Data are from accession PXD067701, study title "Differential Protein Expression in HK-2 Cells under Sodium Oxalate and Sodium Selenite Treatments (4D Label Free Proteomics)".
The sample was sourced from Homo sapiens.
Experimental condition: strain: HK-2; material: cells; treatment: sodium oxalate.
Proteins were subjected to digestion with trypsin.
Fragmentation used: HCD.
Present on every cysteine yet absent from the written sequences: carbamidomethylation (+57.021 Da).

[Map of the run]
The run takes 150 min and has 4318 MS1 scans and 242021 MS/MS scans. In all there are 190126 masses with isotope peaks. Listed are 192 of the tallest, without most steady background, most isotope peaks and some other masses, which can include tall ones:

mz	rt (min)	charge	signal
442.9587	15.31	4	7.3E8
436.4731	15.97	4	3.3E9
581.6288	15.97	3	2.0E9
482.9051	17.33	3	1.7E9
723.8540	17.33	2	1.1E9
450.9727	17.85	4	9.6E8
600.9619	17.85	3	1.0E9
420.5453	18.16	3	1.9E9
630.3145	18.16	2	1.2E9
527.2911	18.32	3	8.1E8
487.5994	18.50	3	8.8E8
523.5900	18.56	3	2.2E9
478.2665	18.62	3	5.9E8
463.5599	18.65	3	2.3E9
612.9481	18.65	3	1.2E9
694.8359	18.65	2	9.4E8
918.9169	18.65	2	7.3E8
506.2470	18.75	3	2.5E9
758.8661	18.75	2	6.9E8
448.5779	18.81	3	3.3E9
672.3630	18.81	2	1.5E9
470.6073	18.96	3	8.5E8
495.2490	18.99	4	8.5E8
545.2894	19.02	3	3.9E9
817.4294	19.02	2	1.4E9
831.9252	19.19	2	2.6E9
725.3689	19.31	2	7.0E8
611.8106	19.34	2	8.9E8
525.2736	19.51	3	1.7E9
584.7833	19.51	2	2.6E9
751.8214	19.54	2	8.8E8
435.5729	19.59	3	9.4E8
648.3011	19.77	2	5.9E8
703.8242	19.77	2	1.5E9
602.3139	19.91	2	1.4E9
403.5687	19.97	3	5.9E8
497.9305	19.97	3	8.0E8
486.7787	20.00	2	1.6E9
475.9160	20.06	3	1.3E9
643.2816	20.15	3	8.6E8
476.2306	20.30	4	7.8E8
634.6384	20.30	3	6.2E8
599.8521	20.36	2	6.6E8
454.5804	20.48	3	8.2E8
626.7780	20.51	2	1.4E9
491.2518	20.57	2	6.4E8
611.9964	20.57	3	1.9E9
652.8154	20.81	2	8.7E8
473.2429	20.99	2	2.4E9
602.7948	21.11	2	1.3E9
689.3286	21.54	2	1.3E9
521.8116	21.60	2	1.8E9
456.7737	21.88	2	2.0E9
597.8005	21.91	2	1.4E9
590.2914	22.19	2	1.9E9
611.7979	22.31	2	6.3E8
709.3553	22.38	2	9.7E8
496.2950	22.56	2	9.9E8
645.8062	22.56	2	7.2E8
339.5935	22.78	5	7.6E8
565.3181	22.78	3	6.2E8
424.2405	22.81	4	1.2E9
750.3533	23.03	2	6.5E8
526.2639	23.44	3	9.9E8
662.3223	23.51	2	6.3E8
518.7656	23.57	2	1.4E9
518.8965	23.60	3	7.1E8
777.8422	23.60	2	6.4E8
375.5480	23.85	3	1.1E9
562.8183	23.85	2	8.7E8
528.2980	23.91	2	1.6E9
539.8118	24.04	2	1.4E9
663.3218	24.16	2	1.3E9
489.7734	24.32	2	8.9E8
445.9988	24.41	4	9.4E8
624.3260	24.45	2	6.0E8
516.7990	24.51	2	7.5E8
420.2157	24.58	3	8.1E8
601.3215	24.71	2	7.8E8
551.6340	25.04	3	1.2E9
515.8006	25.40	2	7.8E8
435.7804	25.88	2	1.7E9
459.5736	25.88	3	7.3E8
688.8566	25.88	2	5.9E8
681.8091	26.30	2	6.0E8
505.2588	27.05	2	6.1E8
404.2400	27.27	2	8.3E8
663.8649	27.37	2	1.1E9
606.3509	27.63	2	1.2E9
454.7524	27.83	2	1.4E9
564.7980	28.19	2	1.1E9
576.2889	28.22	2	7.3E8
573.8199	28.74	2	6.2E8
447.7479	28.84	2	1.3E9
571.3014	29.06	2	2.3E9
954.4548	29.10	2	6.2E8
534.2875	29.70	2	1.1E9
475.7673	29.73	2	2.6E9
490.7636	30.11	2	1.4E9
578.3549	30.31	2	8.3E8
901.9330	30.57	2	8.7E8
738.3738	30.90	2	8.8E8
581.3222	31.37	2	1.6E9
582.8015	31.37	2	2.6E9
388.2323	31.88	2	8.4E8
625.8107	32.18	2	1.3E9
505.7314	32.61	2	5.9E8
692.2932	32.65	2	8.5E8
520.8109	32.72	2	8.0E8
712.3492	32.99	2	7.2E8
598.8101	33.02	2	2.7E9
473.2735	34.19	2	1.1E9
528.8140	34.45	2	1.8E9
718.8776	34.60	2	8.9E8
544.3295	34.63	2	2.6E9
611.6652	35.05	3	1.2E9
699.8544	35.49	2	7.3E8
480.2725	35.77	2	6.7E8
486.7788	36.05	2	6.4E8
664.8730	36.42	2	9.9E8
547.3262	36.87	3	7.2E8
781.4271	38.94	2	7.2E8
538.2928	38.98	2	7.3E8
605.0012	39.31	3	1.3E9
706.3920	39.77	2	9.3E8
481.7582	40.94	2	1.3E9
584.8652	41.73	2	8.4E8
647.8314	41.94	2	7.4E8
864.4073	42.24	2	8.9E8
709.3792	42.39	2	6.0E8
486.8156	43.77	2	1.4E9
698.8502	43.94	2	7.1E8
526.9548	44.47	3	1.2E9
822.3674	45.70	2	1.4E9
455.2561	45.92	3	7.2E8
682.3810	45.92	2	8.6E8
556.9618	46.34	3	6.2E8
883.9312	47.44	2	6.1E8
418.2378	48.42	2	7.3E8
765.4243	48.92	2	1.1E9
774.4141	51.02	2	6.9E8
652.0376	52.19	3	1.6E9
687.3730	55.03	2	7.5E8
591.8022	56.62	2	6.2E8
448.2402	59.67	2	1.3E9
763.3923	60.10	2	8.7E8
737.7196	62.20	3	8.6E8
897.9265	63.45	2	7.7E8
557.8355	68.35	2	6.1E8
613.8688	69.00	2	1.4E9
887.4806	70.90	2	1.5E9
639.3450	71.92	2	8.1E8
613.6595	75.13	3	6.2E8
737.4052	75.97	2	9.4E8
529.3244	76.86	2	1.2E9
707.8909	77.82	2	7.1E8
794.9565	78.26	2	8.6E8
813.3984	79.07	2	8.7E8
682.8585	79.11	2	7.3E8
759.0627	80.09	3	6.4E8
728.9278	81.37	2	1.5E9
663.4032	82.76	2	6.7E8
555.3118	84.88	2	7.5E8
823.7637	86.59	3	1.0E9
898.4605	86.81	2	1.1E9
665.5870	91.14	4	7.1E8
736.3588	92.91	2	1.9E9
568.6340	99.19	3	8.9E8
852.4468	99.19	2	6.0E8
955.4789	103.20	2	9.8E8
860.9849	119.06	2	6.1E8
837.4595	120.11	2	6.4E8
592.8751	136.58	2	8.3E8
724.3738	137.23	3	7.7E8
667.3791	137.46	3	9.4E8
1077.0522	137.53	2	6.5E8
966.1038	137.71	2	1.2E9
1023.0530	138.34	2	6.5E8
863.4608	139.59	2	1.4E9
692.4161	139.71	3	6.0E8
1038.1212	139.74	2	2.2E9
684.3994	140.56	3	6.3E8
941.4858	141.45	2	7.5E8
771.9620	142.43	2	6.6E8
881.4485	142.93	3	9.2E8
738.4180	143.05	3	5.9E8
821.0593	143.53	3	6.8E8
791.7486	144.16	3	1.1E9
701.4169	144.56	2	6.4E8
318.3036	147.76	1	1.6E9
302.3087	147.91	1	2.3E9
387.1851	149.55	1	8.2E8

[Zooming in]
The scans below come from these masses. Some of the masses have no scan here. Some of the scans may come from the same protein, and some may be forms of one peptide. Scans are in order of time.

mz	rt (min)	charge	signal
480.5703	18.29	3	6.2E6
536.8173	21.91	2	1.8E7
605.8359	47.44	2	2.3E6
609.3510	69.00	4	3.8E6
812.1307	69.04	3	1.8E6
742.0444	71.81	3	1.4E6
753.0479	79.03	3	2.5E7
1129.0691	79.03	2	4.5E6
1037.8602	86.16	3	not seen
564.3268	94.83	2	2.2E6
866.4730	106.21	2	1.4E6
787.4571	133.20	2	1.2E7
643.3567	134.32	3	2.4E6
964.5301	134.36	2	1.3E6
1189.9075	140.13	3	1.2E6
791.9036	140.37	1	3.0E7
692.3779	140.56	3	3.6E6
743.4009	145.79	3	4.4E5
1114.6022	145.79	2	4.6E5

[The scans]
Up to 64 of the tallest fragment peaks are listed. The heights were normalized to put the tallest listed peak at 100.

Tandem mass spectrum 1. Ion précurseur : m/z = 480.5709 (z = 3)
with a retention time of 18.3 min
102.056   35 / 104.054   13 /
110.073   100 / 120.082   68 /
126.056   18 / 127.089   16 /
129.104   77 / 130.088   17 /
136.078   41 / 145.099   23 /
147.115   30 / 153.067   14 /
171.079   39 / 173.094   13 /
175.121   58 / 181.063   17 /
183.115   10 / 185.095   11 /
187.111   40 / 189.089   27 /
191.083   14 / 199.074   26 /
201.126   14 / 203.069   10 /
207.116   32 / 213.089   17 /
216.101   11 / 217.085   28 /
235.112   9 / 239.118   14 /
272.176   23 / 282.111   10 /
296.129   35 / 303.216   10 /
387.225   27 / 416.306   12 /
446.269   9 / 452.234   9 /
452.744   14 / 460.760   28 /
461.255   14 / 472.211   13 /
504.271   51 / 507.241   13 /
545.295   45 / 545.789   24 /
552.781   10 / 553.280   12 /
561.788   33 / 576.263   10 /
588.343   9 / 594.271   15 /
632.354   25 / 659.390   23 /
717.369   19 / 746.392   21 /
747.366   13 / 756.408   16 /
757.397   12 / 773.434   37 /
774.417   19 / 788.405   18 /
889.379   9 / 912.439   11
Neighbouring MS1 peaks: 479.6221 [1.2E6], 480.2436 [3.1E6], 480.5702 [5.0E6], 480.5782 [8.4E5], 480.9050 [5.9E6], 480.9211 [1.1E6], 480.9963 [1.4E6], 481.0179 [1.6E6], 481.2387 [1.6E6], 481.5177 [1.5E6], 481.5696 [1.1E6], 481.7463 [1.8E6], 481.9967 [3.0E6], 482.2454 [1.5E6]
Candidates:
1) ESTDSFNNELKR, almost certain
Source protein: SWI/SNF-related matrix-associated actin-dependent regulator of chromatin subfamily E member 1 (SMARCE1, Q969G3)
Assigned peaks:
- imm(F), 120.082
- y1, 175.121
- y8^2, 504.271
- y6, 773.434
- a1, 102.056
- y9^2, 561.788
- b2, 217.085
- y7^2, 460.760
- a2, 189.089
- y6^2, 387.225
- b2-H2O, 199.074
- y5, 659.390
- y6-NH3, 756.408
- y3, 416.306
- y9-NH3^2, 553.280
- y2, 303.216
- y9-H2O^2, 552.781
- y7-NH3^2, 452.234

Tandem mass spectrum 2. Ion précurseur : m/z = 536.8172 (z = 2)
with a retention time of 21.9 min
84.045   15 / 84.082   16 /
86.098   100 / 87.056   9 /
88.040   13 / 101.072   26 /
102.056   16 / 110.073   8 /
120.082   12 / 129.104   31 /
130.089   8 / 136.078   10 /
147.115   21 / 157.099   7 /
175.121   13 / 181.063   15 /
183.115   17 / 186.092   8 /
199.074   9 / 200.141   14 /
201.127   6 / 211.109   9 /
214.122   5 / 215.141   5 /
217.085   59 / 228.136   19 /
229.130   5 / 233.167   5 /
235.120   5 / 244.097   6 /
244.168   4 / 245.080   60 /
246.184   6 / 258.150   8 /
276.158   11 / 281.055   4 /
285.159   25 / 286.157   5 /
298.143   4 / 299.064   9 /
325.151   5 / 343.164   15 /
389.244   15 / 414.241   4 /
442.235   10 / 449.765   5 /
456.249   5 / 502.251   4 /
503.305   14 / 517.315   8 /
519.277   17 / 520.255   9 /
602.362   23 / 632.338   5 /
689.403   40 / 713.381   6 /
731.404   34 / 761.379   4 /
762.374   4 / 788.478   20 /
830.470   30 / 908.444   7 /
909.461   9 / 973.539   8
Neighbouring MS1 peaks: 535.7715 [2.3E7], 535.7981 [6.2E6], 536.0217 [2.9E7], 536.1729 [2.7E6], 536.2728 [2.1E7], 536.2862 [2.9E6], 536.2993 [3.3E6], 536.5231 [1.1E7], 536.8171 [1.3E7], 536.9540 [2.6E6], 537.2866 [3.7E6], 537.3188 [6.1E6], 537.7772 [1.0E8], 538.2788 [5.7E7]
Candidates:
1) VGQVSVSLQR, almost certain
Source protein: Integrin alpha-V (ITGAV, P06756)
Assigned peaks:
- imm(L/I), 86.098
- y6, 689.403
- a2, 129.104
- imm(Q), 101.072
- b3, 285.159
- y5, 602.362
- y7, 788.478
- imm(Q-NH3), 84.045
- y4, 503.305
- y1, 175.121
- y9, 973.539
- b2, 157.099
- y8-H2O^2, 449.765
- y2-NH3, 286.157
- internal-QVSV, 414.241

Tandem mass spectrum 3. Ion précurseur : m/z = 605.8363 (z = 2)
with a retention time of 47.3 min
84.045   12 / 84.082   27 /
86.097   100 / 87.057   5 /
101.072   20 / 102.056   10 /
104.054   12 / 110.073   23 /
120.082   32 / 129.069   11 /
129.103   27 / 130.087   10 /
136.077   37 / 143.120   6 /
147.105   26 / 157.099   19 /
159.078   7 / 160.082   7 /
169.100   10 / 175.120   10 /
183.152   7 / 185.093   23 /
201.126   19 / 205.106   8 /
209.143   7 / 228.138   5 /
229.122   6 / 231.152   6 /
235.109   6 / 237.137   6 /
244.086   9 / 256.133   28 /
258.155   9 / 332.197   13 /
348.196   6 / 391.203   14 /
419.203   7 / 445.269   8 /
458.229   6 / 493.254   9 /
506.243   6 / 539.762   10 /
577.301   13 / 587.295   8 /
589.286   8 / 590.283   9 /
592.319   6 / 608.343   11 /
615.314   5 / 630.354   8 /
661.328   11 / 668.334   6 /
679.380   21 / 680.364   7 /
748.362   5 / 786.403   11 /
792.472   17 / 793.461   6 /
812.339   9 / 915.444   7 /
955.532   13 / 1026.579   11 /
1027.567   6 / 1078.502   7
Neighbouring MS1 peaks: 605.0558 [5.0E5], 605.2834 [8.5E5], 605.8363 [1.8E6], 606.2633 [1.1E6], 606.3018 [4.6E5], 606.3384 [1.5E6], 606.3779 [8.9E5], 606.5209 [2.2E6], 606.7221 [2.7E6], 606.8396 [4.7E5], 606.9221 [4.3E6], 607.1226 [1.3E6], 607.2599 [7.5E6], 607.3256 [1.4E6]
Candidates:
1) SPAYLAYINAK, almost certain
Source protein: SWI/SNF-related matrix-associated actin-dependent regulator of chromatin subfamily E member 1 (SMARCE1, Q969G3)
Assigned peaks:
- imm(L/I), 86.097
- imm(Y), 136.077
- b3, 256.133
- imm(K-NH3), 84.082
- y1-H2O, 129.103
- b2, 185.093
- y6, 679.380
- a2, 157.099
- y2-NH3, 201.126
- y7, 792.472
- a4, 391.203
- y3, 332.197
- y8, 955.532
- y9, 1026.579
- y5, 608.343
- y1-NH3, 130.087
- internal-PA, 169.100
- y4, 445.269
- b4, 419.203
- internal-AYL, 348.196
- internal-AY, 235.109
- imm(N), 87.057
- b7-H2O, 748.362
- a3, 228.138

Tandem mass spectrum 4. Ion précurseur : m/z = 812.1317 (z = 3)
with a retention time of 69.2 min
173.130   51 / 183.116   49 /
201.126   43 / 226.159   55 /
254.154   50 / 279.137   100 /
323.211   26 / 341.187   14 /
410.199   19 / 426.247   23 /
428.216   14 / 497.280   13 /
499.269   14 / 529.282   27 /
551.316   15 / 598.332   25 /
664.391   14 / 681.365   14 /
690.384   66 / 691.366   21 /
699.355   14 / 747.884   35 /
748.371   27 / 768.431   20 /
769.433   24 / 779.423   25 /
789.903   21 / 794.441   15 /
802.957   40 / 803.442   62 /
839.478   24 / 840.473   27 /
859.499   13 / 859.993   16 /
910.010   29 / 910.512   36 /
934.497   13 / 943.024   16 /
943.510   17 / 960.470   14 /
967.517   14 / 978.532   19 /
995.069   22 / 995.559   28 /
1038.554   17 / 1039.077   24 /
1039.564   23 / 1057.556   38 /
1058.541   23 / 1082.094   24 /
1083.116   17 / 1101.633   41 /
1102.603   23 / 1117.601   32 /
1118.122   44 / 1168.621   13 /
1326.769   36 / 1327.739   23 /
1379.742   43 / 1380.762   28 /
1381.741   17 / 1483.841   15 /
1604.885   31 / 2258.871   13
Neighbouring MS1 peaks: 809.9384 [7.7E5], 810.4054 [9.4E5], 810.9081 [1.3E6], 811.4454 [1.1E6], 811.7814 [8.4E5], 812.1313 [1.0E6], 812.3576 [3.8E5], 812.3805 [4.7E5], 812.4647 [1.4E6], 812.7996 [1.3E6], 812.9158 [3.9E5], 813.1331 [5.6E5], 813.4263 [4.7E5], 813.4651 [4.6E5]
Candidates:
1) VTASSGITIPKPPKPPDKPLMPY, highly likely
Source protein: SWI/SNF-related matrix-associated actin-dependent regulator of chromatin subfamily E member 1 (SMARCE1, Q969G3)
Assigned peaks:
- y2, 279.137
- y12^2, 690.384
- a2, 173.130
- b3-H2O, 254.154
- b2-H2O, 183.116
- b22-H2O^2, 1118.122
- b2, 201.126
- y12, 1379.742
- y14^2, 802.957
- y9, 1057.556
- y16^2 isotope, 910.512
- y21^2, 1117.601
- y14, 1604.885
- y16^2, 910.010
- y9^2, 529.282
- internal-PKP, 323.211
- b7-H2O, 598.332
- y20^2, 1082.094
- y18^2, 995.069
- y15^2 isotope, 859.993
- y14-NH3^2, 794.441
- b5-H2O, 428.216
- b8-H2O, 699.355
- y8, 960.470
- b4-H2O, 341.187
- y12-H2O^2, 681.365
- y10-NH3, 1168.621
- y15^2, 859.499

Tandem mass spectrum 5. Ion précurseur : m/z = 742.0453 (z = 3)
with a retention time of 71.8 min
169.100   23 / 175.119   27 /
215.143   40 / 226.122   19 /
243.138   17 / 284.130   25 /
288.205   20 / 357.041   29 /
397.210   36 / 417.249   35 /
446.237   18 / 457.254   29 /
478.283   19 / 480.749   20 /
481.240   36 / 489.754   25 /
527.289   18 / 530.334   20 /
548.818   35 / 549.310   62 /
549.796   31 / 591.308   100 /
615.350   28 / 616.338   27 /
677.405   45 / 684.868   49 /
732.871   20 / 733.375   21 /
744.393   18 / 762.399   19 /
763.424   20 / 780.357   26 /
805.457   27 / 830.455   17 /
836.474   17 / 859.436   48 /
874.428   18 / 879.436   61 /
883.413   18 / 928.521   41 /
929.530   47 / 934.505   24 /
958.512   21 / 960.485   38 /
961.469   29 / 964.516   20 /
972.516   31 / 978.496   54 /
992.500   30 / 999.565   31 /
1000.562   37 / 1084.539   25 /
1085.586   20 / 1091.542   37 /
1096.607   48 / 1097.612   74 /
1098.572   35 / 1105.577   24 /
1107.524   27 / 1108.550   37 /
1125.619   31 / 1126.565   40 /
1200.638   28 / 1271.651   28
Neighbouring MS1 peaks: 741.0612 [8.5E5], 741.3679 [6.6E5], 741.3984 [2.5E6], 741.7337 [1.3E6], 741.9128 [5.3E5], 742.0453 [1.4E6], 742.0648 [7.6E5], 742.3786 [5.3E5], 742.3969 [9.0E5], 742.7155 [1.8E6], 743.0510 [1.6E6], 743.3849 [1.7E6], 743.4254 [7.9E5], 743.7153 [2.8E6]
Candidates:
1) NPETEEDVGPVVQHIYELR, more likely than not
Source protein: Integrin alpha-V (ITGAV, P06756), if the peptide is right
Assigned peaks:
- y3, 417.249
- y1, 175.119
- y7, 958.512
- y2, 288.205
- y6, 830.455

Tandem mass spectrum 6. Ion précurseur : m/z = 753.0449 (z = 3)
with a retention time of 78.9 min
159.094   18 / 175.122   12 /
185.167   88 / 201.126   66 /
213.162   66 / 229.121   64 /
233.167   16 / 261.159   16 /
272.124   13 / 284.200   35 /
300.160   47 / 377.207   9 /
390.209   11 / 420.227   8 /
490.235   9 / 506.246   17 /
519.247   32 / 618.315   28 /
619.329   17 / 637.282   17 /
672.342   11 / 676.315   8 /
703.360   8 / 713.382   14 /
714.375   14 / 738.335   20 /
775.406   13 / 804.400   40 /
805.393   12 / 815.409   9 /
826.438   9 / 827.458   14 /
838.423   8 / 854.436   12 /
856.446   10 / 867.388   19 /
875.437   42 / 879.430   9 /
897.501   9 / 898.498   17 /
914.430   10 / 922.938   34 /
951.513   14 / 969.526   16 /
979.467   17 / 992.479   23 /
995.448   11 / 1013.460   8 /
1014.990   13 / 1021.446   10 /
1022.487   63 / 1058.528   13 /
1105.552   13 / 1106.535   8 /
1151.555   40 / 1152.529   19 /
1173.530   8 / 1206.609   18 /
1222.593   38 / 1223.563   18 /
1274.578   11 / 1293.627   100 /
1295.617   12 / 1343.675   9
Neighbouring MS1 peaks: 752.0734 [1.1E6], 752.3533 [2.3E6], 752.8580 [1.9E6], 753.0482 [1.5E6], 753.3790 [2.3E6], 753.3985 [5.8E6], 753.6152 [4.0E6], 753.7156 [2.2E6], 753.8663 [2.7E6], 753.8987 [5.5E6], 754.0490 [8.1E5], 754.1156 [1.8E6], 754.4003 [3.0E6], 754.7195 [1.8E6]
Candidates:
1) DLALSEGDIHTLGCGVAQCLK, almost certain
Source protein: Integrin alpha-V (ITGAV, P06756)
Assigned peaks:
- a2, 201.126
- b2, 229.121
- b3, 300.160
- y17^2, 922.938
- y9, 992.479
- y11, 1206.609
- y18^2, 979.467
- y5, 619.329
- y19^2, 1014.990
- y10, 1105.552
- y7, 775.406
- y12^2, 672.342
- b9, 914.430
- y12, 1343.675
- y16^2, 879.430
- y3, 420.227
Further peaks fit a co-eluting peptide: FLSNGHVTIPGQQDKDMFQETMEAMR, 4+, precursor 753.36. Ions: y1 175.122, y4 506.246, y5 637.282, y6 738.335, b9 969.526

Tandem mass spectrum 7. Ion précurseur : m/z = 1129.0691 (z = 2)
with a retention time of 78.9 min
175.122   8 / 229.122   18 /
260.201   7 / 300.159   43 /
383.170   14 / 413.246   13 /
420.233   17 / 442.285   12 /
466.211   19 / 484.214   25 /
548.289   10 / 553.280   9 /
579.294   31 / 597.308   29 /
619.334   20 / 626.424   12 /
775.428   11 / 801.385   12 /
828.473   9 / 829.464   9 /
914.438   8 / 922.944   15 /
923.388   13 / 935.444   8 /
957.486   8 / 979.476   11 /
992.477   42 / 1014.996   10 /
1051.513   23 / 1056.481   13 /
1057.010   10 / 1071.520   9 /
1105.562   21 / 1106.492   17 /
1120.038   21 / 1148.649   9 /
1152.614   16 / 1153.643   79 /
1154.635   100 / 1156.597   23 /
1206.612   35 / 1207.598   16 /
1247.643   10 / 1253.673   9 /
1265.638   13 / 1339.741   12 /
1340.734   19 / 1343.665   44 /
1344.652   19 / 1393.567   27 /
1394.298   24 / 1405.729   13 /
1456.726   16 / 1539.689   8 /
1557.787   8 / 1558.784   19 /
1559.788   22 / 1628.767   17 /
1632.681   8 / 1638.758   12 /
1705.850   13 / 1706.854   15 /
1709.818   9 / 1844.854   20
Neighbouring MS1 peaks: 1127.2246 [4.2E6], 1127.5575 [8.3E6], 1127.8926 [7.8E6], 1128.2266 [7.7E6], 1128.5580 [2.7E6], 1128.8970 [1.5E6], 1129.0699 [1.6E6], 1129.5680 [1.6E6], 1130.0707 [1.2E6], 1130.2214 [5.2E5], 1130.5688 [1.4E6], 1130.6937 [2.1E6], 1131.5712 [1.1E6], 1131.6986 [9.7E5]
Same neutral mass as scan 6, at another charge and at about the same time. Recurring here: scan 6's y5, y9, y10, y11, y12, y17^2, y18^2 and y19^2.
Candidates:
1) DLALSEGDIHTLGCGVAQCLK, almost certain
Source protein: Integrin alpha-V (ITGAV, P06756)
Assigned peaks:
- y12, 1343.665
- b3, 300.159
- y9, 992.477
- y11, 1206.612
- b10, 1051.513
- y10, 1105.562
- parent-H2O^2, 1120.038
- y17, 1844.854
- y5, 619.334
- b2, 229.122
- y15, 1628.767
- y3, 420.233
- y13, 1456.726
- y17^2, 922.944
- b4, 413.246
- b12, 1265.638
- b16, 1638.758
- y18^2, 979.476
- y7, 775.428
- y19^2, 1014.996
- b12-H2O, 1247.643
- y4, 548.289
- b17, 1709.818
- y10^2, 553.280
- y20^2, 1071.520
- b15, 1539.689
- y8, 935.444
- b9, 914.438
- y2, 260.201

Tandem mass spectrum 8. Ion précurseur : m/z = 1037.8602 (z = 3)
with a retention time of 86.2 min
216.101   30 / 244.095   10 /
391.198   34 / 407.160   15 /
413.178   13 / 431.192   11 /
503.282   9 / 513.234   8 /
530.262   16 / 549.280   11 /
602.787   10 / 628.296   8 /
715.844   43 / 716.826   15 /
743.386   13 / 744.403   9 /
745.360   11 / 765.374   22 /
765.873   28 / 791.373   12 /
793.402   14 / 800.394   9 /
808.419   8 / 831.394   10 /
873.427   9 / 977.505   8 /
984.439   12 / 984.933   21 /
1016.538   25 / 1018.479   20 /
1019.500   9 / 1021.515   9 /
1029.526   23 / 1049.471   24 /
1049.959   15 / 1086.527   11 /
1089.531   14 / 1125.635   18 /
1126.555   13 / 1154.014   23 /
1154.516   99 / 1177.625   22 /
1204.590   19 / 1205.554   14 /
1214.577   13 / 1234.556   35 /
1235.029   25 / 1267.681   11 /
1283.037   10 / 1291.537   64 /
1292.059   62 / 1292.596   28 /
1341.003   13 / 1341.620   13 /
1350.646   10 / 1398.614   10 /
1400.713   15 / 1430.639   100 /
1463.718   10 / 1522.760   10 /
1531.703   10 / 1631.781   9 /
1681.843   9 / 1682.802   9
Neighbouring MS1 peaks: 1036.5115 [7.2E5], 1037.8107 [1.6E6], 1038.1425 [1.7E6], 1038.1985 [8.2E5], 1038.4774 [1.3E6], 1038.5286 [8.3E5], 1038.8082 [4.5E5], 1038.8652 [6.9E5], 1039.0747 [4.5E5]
Candidates:
1) MKEEQVQGPVELLSIPEDAPEKDWTSR, highly likely
Source protein: ESF1 homolog (ESF1, Q9H501)
Assigned peaks:
- y12, 1430.639
- y12^2, 715.844
- y8, 1018.479
- y9, 1089.531
- b10, 1126.555
- b6, 745.360
- y4, 549.280
- y10^2, 602.787
- b12-H2O, 1350.646
- b7, 873.427
- b11^2, 628.296

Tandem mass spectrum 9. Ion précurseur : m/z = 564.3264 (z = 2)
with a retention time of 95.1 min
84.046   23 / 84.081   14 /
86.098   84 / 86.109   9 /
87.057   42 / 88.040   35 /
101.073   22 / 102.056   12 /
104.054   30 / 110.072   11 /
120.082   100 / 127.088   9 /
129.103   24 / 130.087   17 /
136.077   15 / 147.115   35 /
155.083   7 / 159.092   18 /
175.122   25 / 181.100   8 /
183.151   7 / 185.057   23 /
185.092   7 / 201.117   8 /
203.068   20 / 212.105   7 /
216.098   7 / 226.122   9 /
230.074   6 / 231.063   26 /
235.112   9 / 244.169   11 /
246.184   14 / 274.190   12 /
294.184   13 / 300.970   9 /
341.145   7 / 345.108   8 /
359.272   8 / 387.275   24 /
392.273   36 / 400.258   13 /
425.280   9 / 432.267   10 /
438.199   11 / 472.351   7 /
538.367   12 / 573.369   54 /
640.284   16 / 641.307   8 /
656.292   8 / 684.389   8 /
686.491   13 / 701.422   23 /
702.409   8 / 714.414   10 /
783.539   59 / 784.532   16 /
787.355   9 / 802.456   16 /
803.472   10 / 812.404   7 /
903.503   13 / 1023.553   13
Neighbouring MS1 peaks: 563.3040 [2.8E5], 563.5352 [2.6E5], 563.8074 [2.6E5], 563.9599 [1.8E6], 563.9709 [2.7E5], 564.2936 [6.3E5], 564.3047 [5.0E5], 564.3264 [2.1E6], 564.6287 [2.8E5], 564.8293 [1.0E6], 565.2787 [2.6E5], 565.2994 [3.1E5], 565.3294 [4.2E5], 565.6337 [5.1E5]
Candidates:
1) DDNPLTLIVK, almost certain
Source protein: Integrin alpha-V (ITGAV, P06756)
Assigned peaks:
- imm(L/I), 86.098
- y7, 783.539
- imm(N), 87.057
- y7^2, 392.273
- y1, 147.115
- a1, 88.040
- b2, 231.063
- y1-H2O, 129.103
- a2, 203.068
- y1-NH3, 130.087
- imm(K-NH3), 84.081
- y2, 246.184
- y6, 686.491
- internal-PLTLI, 538.367
- internal-PLTL, 425.280
- y3, 359.272
- b6, 656.292
- b3, 345.108
- y4, 472.351

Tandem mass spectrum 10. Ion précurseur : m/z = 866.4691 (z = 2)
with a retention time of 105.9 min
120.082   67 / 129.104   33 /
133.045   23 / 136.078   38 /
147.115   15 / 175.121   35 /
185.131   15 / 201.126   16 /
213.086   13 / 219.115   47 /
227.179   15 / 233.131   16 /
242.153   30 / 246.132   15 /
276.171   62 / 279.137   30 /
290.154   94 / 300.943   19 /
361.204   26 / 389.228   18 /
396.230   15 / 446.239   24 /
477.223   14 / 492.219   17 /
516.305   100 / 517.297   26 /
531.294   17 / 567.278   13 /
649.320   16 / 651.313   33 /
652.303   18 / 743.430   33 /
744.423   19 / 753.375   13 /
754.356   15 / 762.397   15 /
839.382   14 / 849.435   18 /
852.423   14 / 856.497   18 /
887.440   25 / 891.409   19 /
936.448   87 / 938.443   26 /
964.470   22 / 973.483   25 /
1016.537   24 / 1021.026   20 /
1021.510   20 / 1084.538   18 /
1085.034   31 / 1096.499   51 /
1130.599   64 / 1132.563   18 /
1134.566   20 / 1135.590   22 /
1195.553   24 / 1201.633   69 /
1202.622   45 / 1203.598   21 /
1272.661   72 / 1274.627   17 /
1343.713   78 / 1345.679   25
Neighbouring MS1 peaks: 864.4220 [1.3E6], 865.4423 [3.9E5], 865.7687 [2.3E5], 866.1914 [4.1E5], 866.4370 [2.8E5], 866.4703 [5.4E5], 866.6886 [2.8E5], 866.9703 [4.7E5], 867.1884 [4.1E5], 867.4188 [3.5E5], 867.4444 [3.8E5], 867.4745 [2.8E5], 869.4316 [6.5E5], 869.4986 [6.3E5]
Candidates:
1) FAAVAAANCINIPLMR, almost certain
Source protein: Sideroflexin-3 (SFXN3, Q9BWM7) (or a close relative)
Assigned peaks:
- y4, 516.305
- b3, 290.154
- y12, 1343.713
- y11, 1272.661
- y10, 1201.633
- imm(F), 120.082
- y9, 1130.599
- b2, 219.115
- y1, 175.121
- y6, 743.430
- internal-AAV, 242.153
- y8, 1016.537
- imm(C(cam)), 133.045
- y7, 856.497
- b4, 389.228
- b6, 531.294

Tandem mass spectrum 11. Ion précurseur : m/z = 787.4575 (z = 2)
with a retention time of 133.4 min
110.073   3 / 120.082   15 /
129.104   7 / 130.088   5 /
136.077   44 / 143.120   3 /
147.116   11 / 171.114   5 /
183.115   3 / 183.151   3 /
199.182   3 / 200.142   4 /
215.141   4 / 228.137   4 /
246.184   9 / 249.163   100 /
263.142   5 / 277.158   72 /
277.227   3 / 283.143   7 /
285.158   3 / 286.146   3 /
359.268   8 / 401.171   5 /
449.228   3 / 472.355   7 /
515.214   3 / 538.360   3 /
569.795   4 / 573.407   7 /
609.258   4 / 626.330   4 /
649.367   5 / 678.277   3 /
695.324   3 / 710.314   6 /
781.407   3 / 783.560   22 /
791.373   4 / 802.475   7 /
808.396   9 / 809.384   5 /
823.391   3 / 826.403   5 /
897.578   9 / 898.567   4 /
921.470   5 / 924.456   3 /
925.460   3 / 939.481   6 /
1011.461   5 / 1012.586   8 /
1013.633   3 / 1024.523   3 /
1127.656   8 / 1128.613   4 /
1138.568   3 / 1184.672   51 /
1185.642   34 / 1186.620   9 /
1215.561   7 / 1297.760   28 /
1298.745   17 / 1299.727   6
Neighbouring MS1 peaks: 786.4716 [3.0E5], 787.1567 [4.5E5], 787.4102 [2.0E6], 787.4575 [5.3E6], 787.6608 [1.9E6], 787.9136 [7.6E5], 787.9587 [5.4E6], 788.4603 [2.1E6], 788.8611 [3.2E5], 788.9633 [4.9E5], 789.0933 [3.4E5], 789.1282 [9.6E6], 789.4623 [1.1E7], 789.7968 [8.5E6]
Against scan 9, this peptide measures about 446.26 Da heavier. Recurring here: that scan's y1, y2, y3 and y4. Moved by the same mass: scan 9's b3 to 791.373 (b7 here).
Candidates:
1) IYIGDDNPLTLIVK, almost certain
Source protein: Integrin alpha-V (ITGAV, P06756)
Assigned peaks:
- a2, 249.163
- b2, 277.158
- y11, 1184.672
- imm(Y), 136.077
- y12, 1297.760
- y1, 147.116
- y2, 246.184
- y8, 897.578
- y3, 359.268
- y9, 1012.586
- y10, 1127.656
- y5, 573.407
- y1-H2O, 129.104
- y4, 472.355
- internal-IG, 171.114
- y12^2, 649.367
- y1-NH3, 130.088
- internal-IGDD, 401.171
- internal-LT, 215.141
- b7, 791.373
- internal-IG-CO, 143.120

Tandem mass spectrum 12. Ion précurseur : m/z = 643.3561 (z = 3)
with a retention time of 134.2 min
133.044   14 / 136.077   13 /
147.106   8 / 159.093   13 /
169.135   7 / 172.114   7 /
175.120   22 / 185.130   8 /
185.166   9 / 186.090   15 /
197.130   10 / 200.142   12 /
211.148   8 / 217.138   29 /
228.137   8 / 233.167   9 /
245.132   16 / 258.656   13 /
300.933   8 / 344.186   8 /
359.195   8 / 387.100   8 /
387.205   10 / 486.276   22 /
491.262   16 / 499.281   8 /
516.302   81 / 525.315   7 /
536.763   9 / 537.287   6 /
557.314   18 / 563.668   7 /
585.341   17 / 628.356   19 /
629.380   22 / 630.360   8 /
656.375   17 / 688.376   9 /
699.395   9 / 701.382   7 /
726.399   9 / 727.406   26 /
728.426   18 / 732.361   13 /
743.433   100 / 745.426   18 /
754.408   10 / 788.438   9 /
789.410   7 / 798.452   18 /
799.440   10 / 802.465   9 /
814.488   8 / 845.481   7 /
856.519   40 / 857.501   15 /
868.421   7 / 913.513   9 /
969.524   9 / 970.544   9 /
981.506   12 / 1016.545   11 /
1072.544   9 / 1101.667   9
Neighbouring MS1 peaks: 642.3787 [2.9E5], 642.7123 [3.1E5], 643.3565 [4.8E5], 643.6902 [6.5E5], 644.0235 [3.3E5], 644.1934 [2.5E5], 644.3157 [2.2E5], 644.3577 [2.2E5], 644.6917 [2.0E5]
Compared with scan 10, this peptide measures about 196.12 Da heavier. The peaks in common include that scan's y1, y4, y6 and y8. Shifted by that mass: that scan's b3 to 486.276 (b5 here), b4 to 585.341 (b6 here), b6 to 727.406 (b8 here).
Candidates:
1) VPFAAVAAANCINIPLMR, almost certain
Source protein: Sideroflexin-3 (SFXN3, Q9BWM7) (or a close relative)
Assigned peaks:
- y6, 743.433
- y4, 516.302
- y7, 856.519
- b8, 727.406
- y5, 629.380
- b5, 486.276
- y1, 175.120
- b9, 798.452
- internal-PFAAVA, 557.314
- b6, 585.341
- b7, 656.375
- internal-PF, 245.132
- internal-AN, 186.090
- imm(C(cam)), 133.044
- y4^2, 258.656
- internal-IN-CO, 200.142
- y8, 1016.545
- internal-PFAA, 387.205
- b2, 197.130
- b11, 1072.544
- y6-NH3, 726.399
- y4-NH3, 499.281
- internal-IP, 211.148
- internal-IN, 228.137
- a2, 169.135

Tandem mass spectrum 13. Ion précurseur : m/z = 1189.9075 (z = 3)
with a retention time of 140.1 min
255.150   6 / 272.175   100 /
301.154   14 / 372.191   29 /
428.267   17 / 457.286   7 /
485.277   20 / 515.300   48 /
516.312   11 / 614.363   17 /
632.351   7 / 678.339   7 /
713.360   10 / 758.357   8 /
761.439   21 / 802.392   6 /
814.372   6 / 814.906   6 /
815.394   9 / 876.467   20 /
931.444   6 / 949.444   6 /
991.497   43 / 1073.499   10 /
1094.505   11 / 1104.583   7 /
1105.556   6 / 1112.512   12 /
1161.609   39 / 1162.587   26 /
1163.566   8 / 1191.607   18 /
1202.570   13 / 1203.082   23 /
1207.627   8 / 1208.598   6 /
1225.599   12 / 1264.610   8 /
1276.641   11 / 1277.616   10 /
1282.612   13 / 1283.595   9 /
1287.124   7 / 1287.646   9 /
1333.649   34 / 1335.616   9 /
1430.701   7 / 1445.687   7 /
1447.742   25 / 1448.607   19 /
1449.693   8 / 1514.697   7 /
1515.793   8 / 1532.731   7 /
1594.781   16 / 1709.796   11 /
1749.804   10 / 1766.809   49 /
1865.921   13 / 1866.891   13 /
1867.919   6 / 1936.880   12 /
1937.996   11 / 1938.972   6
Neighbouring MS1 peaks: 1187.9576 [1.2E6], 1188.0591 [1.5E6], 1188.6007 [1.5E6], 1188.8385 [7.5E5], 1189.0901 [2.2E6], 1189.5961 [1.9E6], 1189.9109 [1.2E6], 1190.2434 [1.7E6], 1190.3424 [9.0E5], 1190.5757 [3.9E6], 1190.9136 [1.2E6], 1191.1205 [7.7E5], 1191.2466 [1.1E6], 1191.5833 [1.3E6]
Candidates:
1) TAQAIFDDSYLGYSVAVGDFNGDGIDDFVSGVPR, almost certain
Source protein: Integrin alpha-V (ITGAV, P06756)
Assigned peaks:
- y2, 272.175
- y17, 1766.809
- y5, 515.300
- y9, 991.497
- y11, 1161.609
- y13, 1333.649
- b4, 372.191
- y7, 761.439
- b5, 485.277
- y8, 876.467
- y6, 614.363
- y4, 428.267
- y15, 1594.781
- b3, 301.154
- y18, 1865.921
- b12, 1282.612
- b10, 1112.512
- b11, 1225.599
- y16, 1709.796
- b10-H2O, 1094.505
- y12, 1276.641
- y17-NH3, 1749.804
- y23-NH3^2, 1163.566
- b12-H2O, 1264.610
- y10, 1104.583
- b14, 1532.731
- b6, 632.351
- y14-NH3, 1430.701
- b13, 1445.687
- b14-H2O, 1514.697
- a5, 457.286
- y2-NH3, 255.150
- b9, 949.444
- b9-H2O, 931.444

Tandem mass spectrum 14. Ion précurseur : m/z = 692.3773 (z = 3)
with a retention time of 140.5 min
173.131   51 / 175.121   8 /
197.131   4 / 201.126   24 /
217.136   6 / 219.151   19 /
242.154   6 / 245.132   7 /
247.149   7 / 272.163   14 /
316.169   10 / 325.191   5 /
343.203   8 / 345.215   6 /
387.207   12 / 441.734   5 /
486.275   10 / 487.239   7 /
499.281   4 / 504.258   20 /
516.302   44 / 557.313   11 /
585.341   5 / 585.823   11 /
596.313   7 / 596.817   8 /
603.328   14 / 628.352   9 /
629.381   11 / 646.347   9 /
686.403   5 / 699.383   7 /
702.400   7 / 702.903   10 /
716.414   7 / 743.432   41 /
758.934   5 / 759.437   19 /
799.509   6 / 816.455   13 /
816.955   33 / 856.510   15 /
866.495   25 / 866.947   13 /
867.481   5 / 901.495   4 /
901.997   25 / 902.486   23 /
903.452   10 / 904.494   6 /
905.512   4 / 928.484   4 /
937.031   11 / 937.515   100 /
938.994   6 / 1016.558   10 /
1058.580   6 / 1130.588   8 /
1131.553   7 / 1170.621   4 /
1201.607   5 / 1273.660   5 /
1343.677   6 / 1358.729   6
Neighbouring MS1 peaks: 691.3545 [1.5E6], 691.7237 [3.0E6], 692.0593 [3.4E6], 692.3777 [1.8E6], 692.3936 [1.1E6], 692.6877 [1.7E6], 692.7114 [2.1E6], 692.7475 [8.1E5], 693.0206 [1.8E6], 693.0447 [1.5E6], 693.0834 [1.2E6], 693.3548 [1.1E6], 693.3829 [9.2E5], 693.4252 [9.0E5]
Relative to scan 12, the neutral mass is about 147.06 Da heavier. The peaks in common include scan 12's y1, y4, y5, y6, y7 and y8.
Candidates:
1) FVPFAAVAAANCINIPLMR, almost certain
Source protein: Sideroflexin-3 (SFXN3, Q9BWM7) (or a close relative)
Assigned peaks:
- y4, 516.302
- y6, 743.432
- a2, 219.151
- y7, 856.510
- internal-PFAA, 387.207
- y5, 629.381
- internal-PFAAVA, 557.313
- y8, 1016.558
- internal-PFA, 316.169
- internal-PFAAV, 486.275
- y1, 175.121
- y9, 1130.588
- b2, 247.149
- internal-AAV, 242.154
- y12, 1343.677
- y10, 1201.607
- internal-NIP, 325.191
- y4-NH3, 499.281

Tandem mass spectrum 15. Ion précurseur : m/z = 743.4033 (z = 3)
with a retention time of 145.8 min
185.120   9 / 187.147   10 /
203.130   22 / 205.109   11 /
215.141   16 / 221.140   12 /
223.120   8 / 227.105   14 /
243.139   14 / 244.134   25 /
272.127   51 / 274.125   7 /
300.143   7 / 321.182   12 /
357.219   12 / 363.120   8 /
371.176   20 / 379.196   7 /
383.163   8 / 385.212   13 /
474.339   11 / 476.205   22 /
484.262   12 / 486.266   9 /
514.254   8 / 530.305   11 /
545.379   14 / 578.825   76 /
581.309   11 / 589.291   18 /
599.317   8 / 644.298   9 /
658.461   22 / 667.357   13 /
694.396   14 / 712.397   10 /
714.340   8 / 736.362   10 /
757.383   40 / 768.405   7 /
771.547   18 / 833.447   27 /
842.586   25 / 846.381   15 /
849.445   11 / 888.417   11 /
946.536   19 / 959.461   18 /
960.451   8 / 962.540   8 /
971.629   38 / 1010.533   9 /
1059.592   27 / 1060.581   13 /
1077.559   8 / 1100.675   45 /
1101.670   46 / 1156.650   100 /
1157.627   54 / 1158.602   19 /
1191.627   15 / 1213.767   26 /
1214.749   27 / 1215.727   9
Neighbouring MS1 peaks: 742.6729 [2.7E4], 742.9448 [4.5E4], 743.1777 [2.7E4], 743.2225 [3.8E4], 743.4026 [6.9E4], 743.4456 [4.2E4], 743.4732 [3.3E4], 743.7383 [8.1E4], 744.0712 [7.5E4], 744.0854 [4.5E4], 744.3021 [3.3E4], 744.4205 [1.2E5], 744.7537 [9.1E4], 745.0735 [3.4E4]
Candidates:
1) ICMAIPAMAIPPLIMDTLEK, almost certain
Source protein: Sideroflexin-3 (SFXN3, Q9BWM7)
Assigned peaks:
- y10, 1156.650
- y10^2, 578.825
- b7, 757.383
- y9, 1059.592
- b4, 476.205
- internal-PAMA, 371.176
- b5, 589.291
- b9, 959.461
- internal-PPLIMD, 667.357
- internal-PAMAI, 484.262
- y9^2, 530.305
- y7, 849.445
- b8, 888.417
- y6, 736.362
- internal-CMA, 363.120
- y8, 962.540
- internal-PAM, 300.143
- b2, 274.125

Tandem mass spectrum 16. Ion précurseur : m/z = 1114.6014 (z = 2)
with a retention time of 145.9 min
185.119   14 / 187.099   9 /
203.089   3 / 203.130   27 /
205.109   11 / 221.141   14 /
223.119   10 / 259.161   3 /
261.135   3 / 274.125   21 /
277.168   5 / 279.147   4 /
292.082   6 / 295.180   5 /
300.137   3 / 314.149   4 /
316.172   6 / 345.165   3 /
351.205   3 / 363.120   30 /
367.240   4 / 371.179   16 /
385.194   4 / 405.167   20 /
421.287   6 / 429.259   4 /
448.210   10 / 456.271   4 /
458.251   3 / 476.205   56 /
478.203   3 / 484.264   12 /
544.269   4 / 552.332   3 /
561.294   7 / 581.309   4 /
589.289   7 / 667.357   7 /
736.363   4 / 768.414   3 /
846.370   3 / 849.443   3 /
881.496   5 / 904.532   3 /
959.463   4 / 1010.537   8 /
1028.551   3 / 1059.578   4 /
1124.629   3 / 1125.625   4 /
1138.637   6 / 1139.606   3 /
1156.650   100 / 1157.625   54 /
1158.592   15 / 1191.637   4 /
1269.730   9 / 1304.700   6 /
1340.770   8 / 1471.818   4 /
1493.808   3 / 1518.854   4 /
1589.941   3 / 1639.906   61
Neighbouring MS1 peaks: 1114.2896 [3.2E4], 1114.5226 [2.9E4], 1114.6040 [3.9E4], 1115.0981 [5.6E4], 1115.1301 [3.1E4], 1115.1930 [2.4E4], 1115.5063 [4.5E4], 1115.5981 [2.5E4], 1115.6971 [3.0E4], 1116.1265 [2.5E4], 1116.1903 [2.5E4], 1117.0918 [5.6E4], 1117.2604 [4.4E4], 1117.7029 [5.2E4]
The same neutral mass as scan 15, in a different charge state and at about the same time. Recurring here: scan 15's b2, b4, b5, b9, y6, y7, y9 and y10.
Candidates:
1) ICMAIPAMAIPPLIMDTLEK, almost certain
Source protein: Sideroflexin-3 (SFXN3, Q9BWM7)
Assigned peaks:
- y10, 1156.650
- y15, 1639.906
- b4, 476.205
- internal-CMA, 363.120
- b2, 274.125
- b3, 405.167
- internal-PAMA, 371.179
- internal-PAMAI, 484.264
- a4, 448.210
- y11, 1269.730
- y12, 1340.770
- a5, 561.294
- b5, 589.289
- internal-PPLIMD, 667.357
- internal-CM, 292.082
- y10-H2O, 1138.637
- internal-IPPL, 421.287
- internal-MAI, 316.172
- b9, 959.463
- y13, 1471.818
- y6, 736.363
- y9, 1059.578
- internal-MA, 203.089
- y10-NH3, 1139.606
- y7, 849.443
- internal-PPLIM, 552.332

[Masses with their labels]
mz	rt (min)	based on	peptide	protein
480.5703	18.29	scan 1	ESTDSFNNELKR	SMARCE1
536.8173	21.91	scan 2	VGQVSVSLQR	ITGAV
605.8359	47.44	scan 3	SPAYLAYINAK	SMARCE1
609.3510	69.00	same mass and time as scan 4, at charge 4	VTASSGITIPKPPKPPDKPLMPY	SMARCE1
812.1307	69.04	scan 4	VTASSGITIPKPPKPPDKPLMPY	SMARCE1
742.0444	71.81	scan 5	NPETEEDVGPVVQHIYELR (uncertain)	ITGAV, if the peptide is right
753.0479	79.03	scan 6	DLALSEGDIHTLGCGVAQCLK	ITGAV
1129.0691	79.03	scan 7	DLALSEGDIHTLGCGVAQCLK	ITGAV
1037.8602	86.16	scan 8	MKEEQVQGPVELLSIPEDAPEKDWTSR	ESF1
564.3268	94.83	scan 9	DDNPLTLIVK	ITGAV
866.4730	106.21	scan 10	FAAVAAANCINIPLMR	SFXN3 (or a close relative)
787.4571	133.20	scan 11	IYIGDDNPLTLIVK	ITGAV
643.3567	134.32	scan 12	VPFAAVAAANCINIPLMR	SFXN3 (or a close relative)
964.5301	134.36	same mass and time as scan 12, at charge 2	VPFAAVAAANCINIPLMR	SFXN3 (or a close relative)
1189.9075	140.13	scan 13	TAQAIFDDSYLGYSVAVGDFNGDGIDDFVSGVPR	ITGAV
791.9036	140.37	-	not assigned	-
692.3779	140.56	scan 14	FVPFAAVAAANCINIPLMR	SFXN3 (or a close relative)
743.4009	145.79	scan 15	ICMAIPAMAIPPLIMDTLEK	SFXN3
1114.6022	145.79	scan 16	ICMAIPAMAIPPLIMDTLEK	SFXN3

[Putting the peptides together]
- Scans 1, 3 and 4: 3 peptides of SWI/SNF-related matrix-associated actin-dependent regulator of chromatin subfamily E member 1 (SMARCE1, Q969G3). These scans cover residues 51-73, 136-146 and 261-272 of its 411 residues.
- Scans 2, 6, 7, 9, 11 and 13: 5 peptides of Integrin alpha-V (ITGAV, P06756). These scans cover residues 242-275, 342-351, 647-660 and 891-911 of its 1048 residues. Scan 5 may belong here too.
- Scans 10, 12, 14, 15 and 16: 4 peptides of Sideroflexin-3 (SFXN3, Q9BWM7). These scans cover residues 178-196 and 233-252 of its 321 residues. 3 of the peptides could also come from a close relative.